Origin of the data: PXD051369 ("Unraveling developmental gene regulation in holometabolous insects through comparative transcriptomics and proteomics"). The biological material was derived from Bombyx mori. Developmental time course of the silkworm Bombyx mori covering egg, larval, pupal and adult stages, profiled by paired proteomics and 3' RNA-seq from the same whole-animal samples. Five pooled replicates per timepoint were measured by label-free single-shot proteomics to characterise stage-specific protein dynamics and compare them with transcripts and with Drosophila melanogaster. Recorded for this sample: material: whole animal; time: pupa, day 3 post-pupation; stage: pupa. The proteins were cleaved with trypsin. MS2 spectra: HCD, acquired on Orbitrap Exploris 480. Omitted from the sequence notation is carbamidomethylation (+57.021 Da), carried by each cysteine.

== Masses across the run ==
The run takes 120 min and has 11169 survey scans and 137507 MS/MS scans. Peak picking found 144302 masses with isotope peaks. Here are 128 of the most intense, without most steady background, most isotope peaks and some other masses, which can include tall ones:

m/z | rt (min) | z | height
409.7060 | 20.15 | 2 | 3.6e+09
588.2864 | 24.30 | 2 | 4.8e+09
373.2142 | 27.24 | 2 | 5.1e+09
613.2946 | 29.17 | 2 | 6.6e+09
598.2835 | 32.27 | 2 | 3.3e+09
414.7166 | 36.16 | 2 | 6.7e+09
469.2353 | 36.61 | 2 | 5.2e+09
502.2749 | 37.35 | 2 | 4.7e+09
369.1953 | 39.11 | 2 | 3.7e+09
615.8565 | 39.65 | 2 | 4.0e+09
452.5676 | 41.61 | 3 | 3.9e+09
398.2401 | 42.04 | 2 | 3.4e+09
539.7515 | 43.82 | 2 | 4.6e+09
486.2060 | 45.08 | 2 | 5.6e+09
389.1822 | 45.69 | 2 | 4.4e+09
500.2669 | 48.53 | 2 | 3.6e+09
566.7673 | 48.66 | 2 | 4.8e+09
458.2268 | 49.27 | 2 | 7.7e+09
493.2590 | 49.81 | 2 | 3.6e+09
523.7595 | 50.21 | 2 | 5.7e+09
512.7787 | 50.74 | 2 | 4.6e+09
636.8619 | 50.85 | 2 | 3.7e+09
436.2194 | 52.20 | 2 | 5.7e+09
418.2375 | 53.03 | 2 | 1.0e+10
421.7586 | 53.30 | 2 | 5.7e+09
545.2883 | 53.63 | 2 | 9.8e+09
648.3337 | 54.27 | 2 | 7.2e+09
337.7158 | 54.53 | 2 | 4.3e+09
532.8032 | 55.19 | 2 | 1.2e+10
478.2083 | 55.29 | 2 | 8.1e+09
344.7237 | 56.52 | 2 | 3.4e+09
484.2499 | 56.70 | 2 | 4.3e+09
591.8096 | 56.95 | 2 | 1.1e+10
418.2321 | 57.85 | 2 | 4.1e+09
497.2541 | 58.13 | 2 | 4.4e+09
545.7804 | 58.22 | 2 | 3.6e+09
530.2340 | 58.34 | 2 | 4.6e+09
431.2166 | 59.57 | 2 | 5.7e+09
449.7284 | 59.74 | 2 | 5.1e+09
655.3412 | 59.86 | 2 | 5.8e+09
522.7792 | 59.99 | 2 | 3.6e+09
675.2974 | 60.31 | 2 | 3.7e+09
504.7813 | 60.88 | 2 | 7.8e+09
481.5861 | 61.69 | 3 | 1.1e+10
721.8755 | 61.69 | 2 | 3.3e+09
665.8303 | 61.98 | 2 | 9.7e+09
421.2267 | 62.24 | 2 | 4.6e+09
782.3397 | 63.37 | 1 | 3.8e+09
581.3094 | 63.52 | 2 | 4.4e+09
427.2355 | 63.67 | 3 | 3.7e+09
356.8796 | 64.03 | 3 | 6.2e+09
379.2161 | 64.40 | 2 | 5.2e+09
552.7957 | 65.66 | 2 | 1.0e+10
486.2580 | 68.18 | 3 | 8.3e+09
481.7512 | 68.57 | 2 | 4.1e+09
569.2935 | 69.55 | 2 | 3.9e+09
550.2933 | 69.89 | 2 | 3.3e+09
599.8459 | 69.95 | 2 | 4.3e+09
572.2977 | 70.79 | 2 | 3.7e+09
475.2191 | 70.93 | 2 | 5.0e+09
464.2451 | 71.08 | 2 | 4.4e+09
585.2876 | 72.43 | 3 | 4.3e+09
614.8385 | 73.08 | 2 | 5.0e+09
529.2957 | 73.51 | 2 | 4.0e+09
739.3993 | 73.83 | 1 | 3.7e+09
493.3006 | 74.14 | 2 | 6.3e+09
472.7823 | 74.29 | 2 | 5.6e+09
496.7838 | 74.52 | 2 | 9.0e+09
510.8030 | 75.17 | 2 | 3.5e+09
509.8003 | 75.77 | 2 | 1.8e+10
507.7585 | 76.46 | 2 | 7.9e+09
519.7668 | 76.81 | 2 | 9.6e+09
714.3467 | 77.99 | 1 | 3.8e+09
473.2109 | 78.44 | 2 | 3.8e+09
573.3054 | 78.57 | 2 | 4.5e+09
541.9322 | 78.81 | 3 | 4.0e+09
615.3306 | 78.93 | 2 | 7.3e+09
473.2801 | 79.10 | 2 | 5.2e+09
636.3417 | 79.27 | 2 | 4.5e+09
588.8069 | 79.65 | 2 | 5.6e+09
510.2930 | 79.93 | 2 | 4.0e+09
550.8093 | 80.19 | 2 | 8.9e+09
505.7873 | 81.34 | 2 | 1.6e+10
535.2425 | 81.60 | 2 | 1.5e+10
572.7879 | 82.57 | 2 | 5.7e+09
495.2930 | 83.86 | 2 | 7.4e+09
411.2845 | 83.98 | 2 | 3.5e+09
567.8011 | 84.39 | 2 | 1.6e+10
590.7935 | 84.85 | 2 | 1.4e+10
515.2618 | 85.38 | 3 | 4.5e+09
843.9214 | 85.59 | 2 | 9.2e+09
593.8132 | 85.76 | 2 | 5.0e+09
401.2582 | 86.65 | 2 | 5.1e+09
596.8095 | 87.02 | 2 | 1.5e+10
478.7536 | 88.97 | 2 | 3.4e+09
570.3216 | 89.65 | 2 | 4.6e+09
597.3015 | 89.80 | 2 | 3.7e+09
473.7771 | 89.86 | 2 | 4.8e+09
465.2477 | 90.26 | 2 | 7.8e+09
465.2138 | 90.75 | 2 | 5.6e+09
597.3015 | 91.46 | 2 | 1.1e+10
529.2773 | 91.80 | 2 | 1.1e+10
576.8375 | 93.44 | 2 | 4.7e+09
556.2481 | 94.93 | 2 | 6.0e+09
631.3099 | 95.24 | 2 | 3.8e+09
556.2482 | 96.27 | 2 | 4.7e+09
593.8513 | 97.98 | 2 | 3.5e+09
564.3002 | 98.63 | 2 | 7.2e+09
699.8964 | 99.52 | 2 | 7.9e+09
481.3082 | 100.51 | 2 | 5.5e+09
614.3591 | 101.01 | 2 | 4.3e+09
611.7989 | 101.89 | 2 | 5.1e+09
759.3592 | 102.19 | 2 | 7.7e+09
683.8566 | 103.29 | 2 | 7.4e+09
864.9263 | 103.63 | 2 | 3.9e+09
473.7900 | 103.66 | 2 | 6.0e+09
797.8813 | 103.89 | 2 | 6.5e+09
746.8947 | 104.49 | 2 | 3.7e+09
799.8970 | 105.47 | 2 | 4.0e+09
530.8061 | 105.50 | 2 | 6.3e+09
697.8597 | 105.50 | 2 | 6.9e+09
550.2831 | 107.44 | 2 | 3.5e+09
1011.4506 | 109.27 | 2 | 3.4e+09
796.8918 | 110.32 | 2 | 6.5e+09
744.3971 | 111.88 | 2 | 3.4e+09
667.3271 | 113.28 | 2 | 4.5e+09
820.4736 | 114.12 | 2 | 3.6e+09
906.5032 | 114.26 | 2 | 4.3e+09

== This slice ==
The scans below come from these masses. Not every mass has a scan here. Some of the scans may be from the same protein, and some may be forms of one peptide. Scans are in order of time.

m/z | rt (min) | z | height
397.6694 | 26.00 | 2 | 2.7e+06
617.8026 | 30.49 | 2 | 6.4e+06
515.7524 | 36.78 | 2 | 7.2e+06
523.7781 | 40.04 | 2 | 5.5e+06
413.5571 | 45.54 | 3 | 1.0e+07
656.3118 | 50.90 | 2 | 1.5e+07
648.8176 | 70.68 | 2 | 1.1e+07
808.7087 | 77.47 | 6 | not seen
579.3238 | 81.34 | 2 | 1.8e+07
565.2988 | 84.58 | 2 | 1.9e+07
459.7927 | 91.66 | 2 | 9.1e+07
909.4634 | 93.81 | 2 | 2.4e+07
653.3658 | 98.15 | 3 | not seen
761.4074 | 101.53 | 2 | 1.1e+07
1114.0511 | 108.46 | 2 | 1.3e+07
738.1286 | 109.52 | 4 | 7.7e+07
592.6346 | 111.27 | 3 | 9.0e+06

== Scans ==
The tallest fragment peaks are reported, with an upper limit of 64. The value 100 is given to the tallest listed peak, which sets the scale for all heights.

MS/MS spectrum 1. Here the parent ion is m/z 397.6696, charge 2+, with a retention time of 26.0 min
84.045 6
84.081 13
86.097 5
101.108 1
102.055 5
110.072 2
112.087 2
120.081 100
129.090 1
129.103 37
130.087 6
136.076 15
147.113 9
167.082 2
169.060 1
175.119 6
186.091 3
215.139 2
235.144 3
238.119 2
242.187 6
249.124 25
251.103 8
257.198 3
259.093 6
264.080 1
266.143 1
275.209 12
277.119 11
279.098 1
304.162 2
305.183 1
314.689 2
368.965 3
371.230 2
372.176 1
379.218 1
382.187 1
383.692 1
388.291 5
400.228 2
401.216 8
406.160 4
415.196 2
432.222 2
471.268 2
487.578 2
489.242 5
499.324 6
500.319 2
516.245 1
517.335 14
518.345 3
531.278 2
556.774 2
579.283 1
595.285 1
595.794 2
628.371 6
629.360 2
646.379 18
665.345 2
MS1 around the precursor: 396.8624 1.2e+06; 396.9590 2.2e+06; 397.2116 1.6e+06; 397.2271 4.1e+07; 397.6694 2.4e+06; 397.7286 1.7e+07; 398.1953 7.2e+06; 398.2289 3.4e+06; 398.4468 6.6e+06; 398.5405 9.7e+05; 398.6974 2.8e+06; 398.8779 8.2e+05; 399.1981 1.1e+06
Sequence: no confident match

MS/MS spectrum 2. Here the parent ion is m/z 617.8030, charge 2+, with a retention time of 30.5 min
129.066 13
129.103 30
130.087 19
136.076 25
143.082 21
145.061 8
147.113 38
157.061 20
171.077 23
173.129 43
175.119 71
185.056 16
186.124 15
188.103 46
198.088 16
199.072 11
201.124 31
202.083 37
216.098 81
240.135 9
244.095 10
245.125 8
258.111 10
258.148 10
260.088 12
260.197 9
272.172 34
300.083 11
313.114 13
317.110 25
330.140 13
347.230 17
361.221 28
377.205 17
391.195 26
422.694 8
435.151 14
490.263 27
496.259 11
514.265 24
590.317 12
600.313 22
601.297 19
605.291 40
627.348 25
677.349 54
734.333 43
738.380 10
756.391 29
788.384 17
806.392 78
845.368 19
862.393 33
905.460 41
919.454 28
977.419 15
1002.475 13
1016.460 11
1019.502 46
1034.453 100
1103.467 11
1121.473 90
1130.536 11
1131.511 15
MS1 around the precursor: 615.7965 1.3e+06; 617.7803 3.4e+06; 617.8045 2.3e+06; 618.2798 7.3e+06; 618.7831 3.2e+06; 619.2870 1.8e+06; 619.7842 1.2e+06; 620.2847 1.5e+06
Sequence: NTNVESNESLK [99%]
Peak identities:
- y1-H2O, 129.103
- y1-NH3, 130.087
- y1, 147.113
- a2, 188.103
- b2-H2O, 198.088
- b2-NH3, 199.072
- b2, 216.098
- y2, 260.197
- b3-NH3, 313.114
- b3, 330.140
- y3, 347.230
- y5, 590.317
- y6, 677.349
- y7-H2O, 788.384
- y7, 806.392
- y8, 905.460
- y9-NH3, 1002.475
- y9, 1019.502
Apparently also in the isolation window: SNDYELHTEK, 2+, precursor 618.28. Ions: b2 202.083, b3 317.110, y3 377.205, y4 514.265, y5 627.348, y6 756.391, y7 919.454

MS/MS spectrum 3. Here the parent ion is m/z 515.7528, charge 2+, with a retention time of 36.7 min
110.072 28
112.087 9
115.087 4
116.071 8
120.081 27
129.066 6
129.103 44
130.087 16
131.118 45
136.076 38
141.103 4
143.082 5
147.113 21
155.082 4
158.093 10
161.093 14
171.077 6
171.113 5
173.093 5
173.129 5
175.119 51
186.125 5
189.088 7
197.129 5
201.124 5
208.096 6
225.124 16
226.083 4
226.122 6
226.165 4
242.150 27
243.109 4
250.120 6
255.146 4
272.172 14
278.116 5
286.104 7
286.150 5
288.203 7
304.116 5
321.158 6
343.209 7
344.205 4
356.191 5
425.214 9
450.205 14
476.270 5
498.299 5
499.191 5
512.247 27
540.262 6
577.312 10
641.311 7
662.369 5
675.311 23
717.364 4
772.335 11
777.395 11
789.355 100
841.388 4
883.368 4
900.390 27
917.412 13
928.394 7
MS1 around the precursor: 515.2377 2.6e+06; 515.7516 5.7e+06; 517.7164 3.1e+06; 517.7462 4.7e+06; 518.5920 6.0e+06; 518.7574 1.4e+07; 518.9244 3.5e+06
Sequence: LQNYSSYR [99%]
Peak identities:
- Imm-R-NH3, 112.087
- Imm-Y, 136.076
- y1-NH3, 158.093
- y1, 175.119
- b2-NH3, 225.124
- b2, 242.150
- internal QN, 243.109
- internal NY-CO, 250.120
- internal NY, 278.116
- y2-NH3, 321.158
- b3, 356.191
- y3, 425.214
- y7-H2O++, 450.205
- y4, 512.247
- y5, 675.311
- y6-NH3, 772.335
- y6, 789.355
- y7-NH3, 900.390
- y7, 917.412

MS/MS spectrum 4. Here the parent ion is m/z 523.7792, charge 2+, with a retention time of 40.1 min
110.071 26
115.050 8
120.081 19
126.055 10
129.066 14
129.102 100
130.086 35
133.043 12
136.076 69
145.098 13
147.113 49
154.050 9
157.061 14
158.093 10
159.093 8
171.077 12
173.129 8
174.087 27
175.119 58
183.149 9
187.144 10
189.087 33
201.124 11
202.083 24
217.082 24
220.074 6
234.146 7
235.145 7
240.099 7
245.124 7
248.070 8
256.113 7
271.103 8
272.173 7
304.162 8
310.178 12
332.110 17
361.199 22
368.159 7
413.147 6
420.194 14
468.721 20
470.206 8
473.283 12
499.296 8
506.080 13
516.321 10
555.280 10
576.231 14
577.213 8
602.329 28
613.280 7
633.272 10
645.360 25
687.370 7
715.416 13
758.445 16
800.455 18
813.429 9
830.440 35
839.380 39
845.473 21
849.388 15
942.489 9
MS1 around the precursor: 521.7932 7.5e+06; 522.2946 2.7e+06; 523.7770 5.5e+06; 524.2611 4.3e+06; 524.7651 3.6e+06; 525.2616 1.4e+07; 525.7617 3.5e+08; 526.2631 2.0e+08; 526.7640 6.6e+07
Sequence: NSSLEQQLK [99%]
Peak identities:
- y1-H2O, 129.102
- y1-NH3, 130.086
- y1, 147.113
- a2, 174.087
- b2, 202.083
- b3-H2O, 271.103
- y4-NH3, 499.296
- y4, 516.321
- y5, 645.360
- y6, 758.445
- y7, 845.473

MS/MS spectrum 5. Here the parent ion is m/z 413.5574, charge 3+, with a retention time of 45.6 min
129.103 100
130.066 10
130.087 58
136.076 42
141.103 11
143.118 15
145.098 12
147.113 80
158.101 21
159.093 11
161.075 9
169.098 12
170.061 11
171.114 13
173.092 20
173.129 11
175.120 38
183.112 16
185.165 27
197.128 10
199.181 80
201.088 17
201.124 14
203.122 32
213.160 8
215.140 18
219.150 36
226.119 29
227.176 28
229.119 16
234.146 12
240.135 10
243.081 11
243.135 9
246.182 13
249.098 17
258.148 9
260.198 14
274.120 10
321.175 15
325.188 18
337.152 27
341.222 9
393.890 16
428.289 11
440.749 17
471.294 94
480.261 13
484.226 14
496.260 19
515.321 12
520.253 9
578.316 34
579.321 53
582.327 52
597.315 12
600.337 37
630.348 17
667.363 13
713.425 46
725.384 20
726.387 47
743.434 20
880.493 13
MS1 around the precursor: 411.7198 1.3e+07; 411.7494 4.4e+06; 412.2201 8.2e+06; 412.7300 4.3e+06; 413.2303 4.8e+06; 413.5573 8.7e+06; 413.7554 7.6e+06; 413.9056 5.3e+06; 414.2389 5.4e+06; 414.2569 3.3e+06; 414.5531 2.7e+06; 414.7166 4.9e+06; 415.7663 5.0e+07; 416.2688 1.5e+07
Sequence: MVQHLDSPAIK [99%]
Peak identities:
- y1-H2O, 129.103
- y1-NH3, 130.087
- y1, 147.113
- a2, 203.122
- y2, 260.198
- y4, 428.289
- y8++, 440.749
- y5, 515.321
- y6, 630.348
- y7, 743.434
- y8, 880.493

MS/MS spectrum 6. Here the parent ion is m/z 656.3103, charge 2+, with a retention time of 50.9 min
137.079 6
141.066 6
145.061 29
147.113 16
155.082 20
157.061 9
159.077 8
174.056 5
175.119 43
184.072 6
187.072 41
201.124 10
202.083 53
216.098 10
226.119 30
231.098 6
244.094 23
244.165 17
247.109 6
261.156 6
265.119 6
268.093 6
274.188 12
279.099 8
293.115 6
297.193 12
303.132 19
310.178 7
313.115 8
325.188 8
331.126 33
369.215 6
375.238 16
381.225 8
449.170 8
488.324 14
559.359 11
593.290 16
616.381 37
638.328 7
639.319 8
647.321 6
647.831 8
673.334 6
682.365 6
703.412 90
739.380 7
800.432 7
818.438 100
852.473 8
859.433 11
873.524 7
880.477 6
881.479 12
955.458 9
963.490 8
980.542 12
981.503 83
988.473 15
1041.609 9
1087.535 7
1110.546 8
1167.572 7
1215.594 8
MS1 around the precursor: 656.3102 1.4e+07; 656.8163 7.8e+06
Sequence: SGGEYDSGALTVR [99%]
Peak identities:
- b2, 145.061
- internal GE-CO, 159.077
- y1, 175.119
- b3-H2O, 184.072
- internal GE, 187.072
- internal TV, 201.124
- b3, 202.083
- internal SGA, 216.098
- internal GGE, 244.094
- internal EY-CO, 265.119
- y2, 274.188
- internal YD, 279.099
- internal EY, 293.115
- a4, 303.132
- b4-H2O, 313.115
- b4, 331.126
- y3, 375.238
- y4, 488.324
- y5, 559.359
- y6, 616.381
- y7, 703.412
- y8-H2O, 800.432
- y8, 818.438
- y9-H2O, 963.490
- y9, 981.503
- y10, 1110.546
- y11, 1167.572

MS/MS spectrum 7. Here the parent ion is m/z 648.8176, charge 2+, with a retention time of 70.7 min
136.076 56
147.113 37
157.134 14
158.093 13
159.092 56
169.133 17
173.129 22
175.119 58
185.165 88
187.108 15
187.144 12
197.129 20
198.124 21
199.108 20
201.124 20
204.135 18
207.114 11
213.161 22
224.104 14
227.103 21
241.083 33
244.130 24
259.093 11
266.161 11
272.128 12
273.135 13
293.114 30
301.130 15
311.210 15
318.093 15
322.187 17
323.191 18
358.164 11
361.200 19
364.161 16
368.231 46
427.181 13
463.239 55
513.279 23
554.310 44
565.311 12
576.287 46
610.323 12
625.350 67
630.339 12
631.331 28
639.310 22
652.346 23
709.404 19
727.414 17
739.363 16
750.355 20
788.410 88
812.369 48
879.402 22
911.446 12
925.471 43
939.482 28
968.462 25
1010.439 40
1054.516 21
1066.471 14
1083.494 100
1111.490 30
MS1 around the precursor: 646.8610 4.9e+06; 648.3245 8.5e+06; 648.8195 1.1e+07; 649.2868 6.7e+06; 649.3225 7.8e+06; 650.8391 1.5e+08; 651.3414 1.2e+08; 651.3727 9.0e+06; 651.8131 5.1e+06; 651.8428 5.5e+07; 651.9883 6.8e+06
Sequence: [+42.0106]-SEVSIETGAYAK [90%]
Peak identities:
- Imm-Y, 136.076
- y1, 147.113
- y2-NH3, 201.124
- b2-H2O, 241.083
- b2, 259.093
- b3, 358.164
- b4-H2O, 427.181
- y6, 610.323
- y7, 739.363
- y9, 939.482

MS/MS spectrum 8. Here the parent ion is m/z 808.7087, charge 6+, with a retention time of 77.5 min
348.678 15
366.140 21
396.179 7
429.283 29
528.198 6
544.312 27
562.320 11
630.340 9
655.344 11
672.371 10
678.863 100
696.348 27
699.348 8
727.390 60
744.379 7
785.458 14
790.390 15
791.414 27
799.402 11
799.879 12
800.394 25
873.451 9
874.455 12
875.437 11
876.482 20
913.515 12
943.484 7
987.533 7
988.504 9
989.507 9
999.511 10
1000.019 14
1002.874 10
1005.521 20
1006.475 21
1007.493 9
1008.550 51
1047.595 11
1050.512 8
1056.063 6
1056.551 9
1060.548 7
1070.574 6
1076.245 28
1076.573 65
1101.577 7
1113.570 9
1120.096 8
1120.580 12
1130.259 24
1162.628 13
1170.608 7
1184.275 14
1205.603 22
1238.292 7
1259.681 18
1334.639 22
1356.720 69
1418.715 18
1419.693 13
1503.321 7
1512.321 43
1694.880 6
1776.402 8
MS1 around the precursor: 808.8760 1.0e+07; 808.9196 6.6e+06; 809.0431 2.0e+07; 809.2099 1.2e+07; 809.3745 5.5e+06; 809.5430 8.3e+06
Sequence: unknown

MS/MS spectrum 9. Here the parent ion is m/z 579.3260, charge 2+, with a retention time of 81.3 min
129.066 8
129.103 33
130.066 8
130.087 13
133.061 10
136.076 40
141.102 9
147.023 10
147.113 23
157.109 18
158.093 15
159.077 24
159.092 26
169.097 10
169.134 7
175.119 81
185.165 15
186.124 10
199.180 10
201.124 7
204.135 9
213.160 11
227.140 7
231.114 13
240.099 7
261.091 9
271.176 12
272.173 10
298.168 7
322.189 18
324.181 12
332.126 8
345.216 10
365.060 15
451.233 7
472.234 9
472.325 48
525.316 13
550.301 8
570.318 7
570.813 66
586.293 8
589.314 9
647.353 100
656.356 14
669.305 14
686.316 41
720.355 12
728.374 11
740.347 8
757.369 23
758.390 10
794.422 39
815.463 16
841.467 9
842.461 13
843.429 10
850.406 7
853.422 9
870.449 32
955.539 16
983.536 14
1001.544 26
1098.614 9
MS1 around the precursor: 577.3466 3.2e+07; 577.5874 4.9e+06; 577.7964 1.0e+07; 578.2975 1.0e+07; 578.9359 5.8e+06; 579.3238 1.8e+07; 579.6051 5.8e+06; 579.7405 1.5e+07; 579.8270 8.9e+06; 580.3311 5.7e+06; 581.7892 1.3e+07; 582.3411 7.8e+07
Sequence: RWEVDALLR [99%]
Peak identities:
- y1-H2O, 157.109
- y1-NH3, 158.093
- Imm-W, 159.092
- y1, 175.119
- y2-NH3, 271.176
- b3, 472.234
- y4, 472.325
- prec-H2O++, 570.318
- prec-NH3++, 570.813
- b5-NH3, 669.305
- b6, 757.369
- y7, 815.463
- b7-NH3, 853.422
- b7, 870.449
- a8, 955.539
- b8, 983.536
- y8, 1001.544

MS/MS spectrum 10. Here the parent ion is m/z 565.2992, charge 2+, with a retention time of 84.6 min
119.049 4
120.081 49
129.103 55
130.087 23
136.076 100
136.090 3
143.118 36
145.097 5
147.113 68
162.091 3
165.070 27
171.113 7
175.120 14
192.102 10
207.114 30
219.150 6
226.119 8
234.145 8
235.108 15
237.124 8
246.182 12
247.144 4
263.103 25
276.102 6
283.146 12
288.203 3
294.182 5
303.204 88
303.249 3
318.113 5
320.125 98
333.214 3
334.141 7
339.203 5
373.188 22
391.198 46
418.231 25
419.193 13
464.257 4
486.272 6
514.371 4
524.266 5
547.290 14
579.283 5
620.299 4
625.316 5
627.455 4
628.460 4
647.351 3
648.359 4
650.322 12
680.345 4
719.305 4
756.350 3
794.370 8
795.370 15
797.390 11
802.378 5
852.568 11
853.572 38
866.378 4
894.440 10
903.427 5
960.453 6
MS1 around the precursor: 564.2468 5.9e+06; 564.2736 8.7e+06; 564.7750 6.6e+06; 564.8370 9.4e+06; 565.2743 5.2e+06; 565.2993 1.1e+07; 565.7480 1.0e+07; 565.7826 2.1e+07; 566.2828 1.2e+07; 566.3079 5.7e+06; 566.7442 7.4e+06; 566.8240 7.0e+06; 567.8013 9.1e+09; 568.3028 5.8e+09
Sequence: none found

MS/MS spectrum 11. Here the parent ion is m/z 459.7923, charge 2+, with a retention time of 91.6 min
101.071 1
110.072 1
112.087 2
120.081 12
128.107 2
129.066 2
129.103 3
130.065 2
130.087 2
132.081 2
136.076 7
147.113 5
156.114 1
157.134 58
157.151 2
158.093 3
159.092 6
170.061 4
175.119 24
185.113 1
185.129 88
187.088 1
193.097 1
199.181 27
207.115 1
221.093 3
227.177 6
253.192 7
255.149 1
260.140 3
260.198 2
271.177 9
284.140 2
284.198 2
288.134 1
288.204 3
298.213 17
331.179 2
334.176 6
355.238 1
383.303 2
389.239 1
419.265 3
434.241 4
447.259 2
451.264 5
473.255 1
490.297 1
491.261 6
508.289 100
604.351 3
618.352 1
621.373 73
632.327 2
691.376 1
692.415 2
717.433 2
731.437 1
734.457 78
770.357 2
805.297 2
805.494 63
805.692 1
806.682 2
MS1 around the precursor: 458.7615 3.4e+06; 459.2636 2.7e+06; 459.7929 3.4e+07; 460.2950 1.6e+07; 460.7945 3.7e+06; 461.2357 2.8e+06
Sequence: IALIGYLR [99%]
Peak identities:
- Imm-R-NH3, 112.087
- Imm-Y, 136.076
- a2, 157.134
- y1-NH3, 158.093
- y1, 175.119
- b2, 185.129
- internal GY-CO, 193.097
- internal LI-CO, 199.181
- internal GY, 221.093
- internal LI, 227.177
- y2-NH3, 271.177
- internal LIG, 284.198
- y2, 288.204
- b3, 298.213
- internal IGY, 334.176
- y3-NH3, 434.241
- internal LIGY, 447.259
- y3, 451.264
- y4-NH3, 491.261
- y4, 508.289
- y5-NH3, 604.351
- y5, 621.373
- y6-NH3, 717.433
- y6, 734.457
- y7, 805.494

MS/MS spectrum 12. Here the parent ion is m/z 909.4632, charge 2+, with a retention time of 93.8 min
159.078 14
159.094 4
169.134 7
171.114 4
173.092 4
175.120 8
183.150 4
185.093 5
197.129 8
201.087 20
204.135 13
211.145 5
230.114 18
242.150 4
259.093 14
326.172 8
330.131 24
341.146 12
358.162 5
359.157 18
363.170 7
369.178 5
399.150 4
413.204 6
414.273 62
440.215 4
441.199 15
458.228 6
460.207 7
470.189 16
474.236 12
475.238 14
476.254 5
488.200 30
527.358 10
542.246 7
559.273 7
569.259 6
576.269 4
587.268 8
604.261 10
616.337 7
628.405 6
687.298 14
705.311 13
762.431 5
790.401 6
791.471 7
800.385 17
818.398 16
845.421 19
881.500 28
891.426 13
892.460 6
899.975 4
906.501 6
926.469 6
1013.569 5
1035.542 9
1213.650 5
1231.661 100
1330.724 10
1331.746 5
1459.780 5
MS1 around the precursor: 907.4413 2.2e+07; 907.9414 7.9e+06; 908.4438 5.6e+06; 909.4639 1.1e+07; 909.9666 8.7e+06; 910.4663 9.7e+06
Sequence: SAAEEVPVEDYTLPLGK [99%]
Peak identities:
- b2, 159.078
- internal VP-CO, 169.134
- internal LG, 171.114
- internal AE-CO, 173.092
- internal LP-CO, 183.150
- internal VP, 197.129
- internal AE, 201.087
- y2, 204.135
- internal LP, 211.145
- b3, 230.114
- internal EE, 259.093
- internal EVP, 326.172
- internal AEE, 330.131
- b4-H2O, 341.146
- internal EEV, 358.162
- b4, 359.157
- y4, 414.273
- internal PVED, 441.199
- a5, 460.207
- b5-H2O, 470.189
- b5, 488.200
- y5, 527.358
- a6, 559.273
- b6-H2O, 569.259
- b6, 587.268
- internal PVEDY, 604.261
- y11++, 616.337
- y6, 628.405
- internal PVEDYT, 705.311
- y7, 791.471
- y8, 906.501
- y9, 1035.542
- y11-H2O, 1213.650
- y11, 1231.661
- y12, 1330.724
- y13, 1459.780

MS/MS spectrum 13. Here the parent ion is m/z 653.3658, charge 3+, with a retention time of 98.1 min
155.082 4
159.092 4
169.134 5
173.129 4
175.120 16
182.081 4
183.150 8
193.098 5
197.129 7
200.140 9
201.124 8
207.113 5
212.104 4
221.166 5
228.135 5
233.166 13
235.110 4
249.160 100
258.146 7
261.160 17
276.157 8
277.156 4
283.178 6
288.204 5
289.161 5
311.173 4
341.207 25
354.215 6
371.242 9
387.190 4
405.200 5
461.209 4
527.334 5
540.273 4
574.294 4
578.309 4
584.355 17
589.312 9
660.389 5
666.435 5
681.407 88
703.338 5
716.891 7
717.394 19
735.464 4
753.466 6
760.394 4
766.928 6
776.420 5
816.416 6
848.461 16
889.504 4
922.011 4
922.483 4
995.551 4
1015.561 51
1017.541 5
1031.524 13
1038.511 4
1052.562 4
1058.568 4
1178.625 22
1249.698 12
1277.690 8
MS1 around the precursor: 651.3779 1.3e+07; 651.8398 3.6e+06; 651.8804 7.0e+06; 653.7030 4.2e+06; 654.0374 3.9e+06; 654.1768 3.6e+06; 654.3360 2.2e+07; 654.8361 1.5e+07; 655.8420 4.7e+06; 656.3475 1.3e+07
Sequence: VRPISLSFDYVPGGVPVR [99%]
Peak identities:
- y1, 175.120
- internal PGG, 212.104
- internal VPGG, 311.173
- y7++, 341.207
- y3-NH3, 354.215
- y3, 371.242
- y5, 527.334
- y6, 584.355
- b6, 666.435
- y7, 681.407
- b7, 753.466
- b9, 1015.561
- y10, 1058.568
- b10, 1178.625
- a11, 1249.698
- b11, 1277.690

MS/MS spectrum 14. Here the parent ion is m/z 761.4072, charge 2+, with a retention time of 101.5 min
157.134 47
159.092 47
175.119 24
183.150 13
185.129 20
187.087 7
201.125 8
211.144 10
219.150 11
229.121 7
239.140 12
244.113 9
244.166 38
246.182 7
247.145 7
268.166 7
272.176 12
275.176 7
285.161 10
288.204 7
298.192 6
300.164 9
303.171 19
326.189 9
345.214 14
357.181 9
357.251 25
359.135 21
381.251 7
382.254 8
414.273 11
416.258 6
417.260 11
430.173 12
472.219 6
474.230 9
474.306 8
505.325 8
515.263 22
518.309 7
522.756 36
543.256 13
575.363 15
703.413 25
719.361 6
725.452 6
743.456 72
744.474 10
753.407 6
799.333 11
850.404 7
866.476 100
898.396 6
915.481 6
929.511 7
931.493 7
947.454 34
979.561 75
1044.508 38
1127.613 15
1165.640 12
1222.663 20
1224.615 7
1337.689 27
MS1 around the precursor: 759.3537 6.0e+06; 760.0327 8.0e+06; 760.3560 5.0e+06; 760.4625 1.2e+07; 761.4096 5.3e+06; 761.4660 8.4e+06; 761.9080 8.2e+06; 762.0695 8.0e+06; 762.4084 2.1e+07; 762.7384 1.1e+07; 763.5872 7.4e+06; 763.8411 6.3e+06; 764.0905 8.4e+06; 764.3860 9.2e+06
Sequence: ALDGWIYQTSVLR [99%]
Peak identities:
- a2, 157.134
- Imm-W, 159.092
- y1, 175.119
- b2, 185.129
- internal LD-CO, 201.125
- internal LD, 229.121
- y2, 288.204
- b4, 357.181
- internal DGW, 359.135
- internal LDGW, 472.219
- y4, 474.306
- a5, 515.263
- b5, 543.256
- y6, 703.413
- y7, 866.476
- y8, 979.561
- y9, 1165.640
- y10, 1222.663
- y11, 1337.689

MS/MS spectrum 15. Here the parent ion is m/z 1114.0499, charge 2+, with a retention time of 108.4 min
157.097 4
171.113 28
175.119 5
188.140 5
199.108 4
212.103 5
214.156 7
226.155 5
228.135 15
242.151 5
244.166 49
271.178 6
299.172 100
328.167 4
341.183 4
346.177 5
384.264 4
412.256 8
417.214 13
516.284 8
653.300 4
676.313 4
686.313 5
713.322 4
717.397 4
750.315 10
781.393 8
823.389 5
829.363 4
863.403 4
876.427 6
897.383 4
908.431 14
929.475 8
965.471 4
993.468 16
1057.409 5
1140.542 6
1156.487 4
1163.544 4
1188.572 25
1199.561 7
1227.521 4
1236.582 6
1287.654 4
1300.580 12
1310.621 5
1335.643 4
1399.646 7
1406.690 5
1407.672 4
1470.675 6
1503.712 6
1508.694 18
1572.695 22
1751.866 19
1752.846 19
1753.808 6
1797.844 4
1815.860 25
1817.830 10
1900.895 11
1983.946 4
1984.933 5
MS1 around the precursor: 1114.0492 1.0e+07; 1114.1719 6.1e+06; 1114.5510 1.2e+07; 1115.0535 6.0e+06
Sequence: GVAVPNWSEVPLDLTGCEQR [90%]
Peak identities:
- b2, 157.097
- y1, 175.119
- b3, 228.135
- y6, 750.315
- y7, 863.403
- y10, 1188.572
- y11, 1287.654
- y12-NH3, 1399.646
- y13, 1503.712
- y16, 1900.895

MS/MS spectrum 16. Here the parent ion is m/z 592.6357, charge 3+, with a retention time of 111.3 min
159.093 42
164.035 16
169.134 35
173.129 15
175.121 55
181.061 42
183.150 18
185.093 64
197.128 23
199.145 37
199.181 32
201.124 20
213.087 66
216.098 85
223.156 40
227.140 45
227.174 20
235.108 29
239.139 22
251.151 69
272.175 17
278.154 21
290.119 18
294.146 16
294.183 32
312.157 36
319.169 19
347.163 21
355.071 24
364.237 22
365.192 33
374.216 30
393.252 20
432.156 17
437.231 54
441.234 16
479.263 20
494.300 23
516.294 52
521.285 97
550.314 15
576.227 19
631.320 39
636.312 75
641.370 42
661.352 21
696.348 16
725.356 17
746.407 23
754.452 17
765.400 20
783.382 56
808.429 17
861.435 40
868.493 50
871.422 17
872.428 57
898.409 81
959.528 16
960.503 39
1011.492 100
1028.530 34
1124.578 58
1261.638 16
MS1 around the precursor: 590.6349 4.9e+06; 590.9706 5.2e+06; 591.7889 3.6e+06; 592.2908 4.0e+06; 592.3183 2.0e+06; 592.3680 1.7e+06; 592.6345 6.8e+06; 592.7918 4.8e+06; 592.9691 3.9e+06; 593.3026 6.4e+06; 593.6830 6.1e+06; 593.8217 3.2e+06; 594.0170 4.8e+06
Sequence: SQWLHLLDFDFQAR [99%]
Peak identities:
- Imm-W, 159.093
- y1, 175.121
- b2, 216.098
- internal LHL, 364.237
- y3, 374.216
- internal WLH, 437.231
- internal HLLD, 479.263
- y4, 521.285
- internal WLHL, 550.314
- y10++, 631.320
- y5, 636.312
- b6, 765.400
- y6, 783.382
- y7, 898.409
- y8, 1011.492
- y9, 1124.578
- y10, 1261.638

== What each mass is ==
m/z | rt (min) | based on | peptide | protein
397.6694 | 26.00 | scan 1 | no label | -
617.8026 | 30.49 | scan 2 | NTNVESNESLK | Golgin subfamily A conserved domain-containing protein (A0A8R2LUQ6)
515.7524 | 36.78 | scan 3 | LQNYSSYR | Golgin subfamily A conserved domain-containing protein (A0A8R2LUQ6)
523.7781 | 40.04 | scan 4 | NSSLEQQLK | Golgin subfamily A conserved domain-containing protein (A0A8R2LUQ6)
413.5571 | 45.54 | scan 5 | MVQHLDSPAIK | MPN domain-containing protein (A0A8R1WNJ1)
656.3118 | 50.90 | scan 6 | SGGEYDSGALTVR | 2-oxoisovalerate dehydrogenase subunit beta, mitochondrial (A0A8R1WIB0)
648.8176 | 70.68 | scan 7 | [+42.0106]-SEVSIETGAYAK | MPN domain-containing protein (A0A8R1WNJ1)
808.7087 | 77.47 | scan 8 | no label | -
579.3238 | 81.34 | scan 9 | RWEVDALLR | GPI transamidase component PIG-S (A0A8R2M3C7)
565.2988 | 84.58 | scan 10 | no label | -
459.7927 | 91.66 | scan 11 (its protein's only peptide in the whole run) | IALIGYLR | riboflavin kinase (A0A8R1WGX3) (rests on one peptide)
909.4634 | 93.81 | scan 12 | SAAEEVPVEDYTLPLGK | 2-oxoisovalerate dehydrogenase subunit beta, mitochondrial (A0A8R1WIB0)
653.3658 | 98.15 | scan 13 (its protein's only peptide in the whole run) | VRPISLSFDYVPGGVPVR | Peptidase S1 domain-containing protein (A0A8R2HMN3) (rests on one peptide)
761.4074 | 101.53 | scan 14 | ALDGWIYQTSVLR | GPI transamidase component PIG-S (A0A8R2M3C7)
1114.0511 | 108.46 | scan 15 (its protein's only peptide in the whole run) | GVAVPNWSEVPLDLTGCEQR | Fibronectin type-III domain-containing protein (A0A8R2R8G1) (rests on one peptide)
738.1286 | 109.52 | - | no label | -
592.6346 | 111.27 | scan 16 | SQWLHLLDFDFQAR | GPI transamidase component PIG-S (A0A8R2M3C7)

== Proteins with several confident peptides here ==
- Scans 2, 3 and 4: 3 peptides of Golgin subfamily A conserved domain-containing protein (A0A8R2LUQ6). These scans cover residues 226-236, 239-247 and 306-313 of its 697 residues.
- Scans 5 and 7: 2 peptides of MPN domain-containing protein (101745108, A0A8R1WNJ1). These scans cover residues 2-13 and 127-137 of its 216 residues.
- Scans 6 and 12: 2 peptides of 2-oxoisovalerate dehydrogenase subunit beta, mitochondrial (A0A8R1WIB0). These scans cover residues 146-158 and 221-237 of its 367 residues.
- Scans 9, 14 and 16: 3 peptides of GPI transamidase component PIG-S (A0A8R2M3C7). These scans cover residues 167-179, 245-258 and 396-404 of its 527 residues.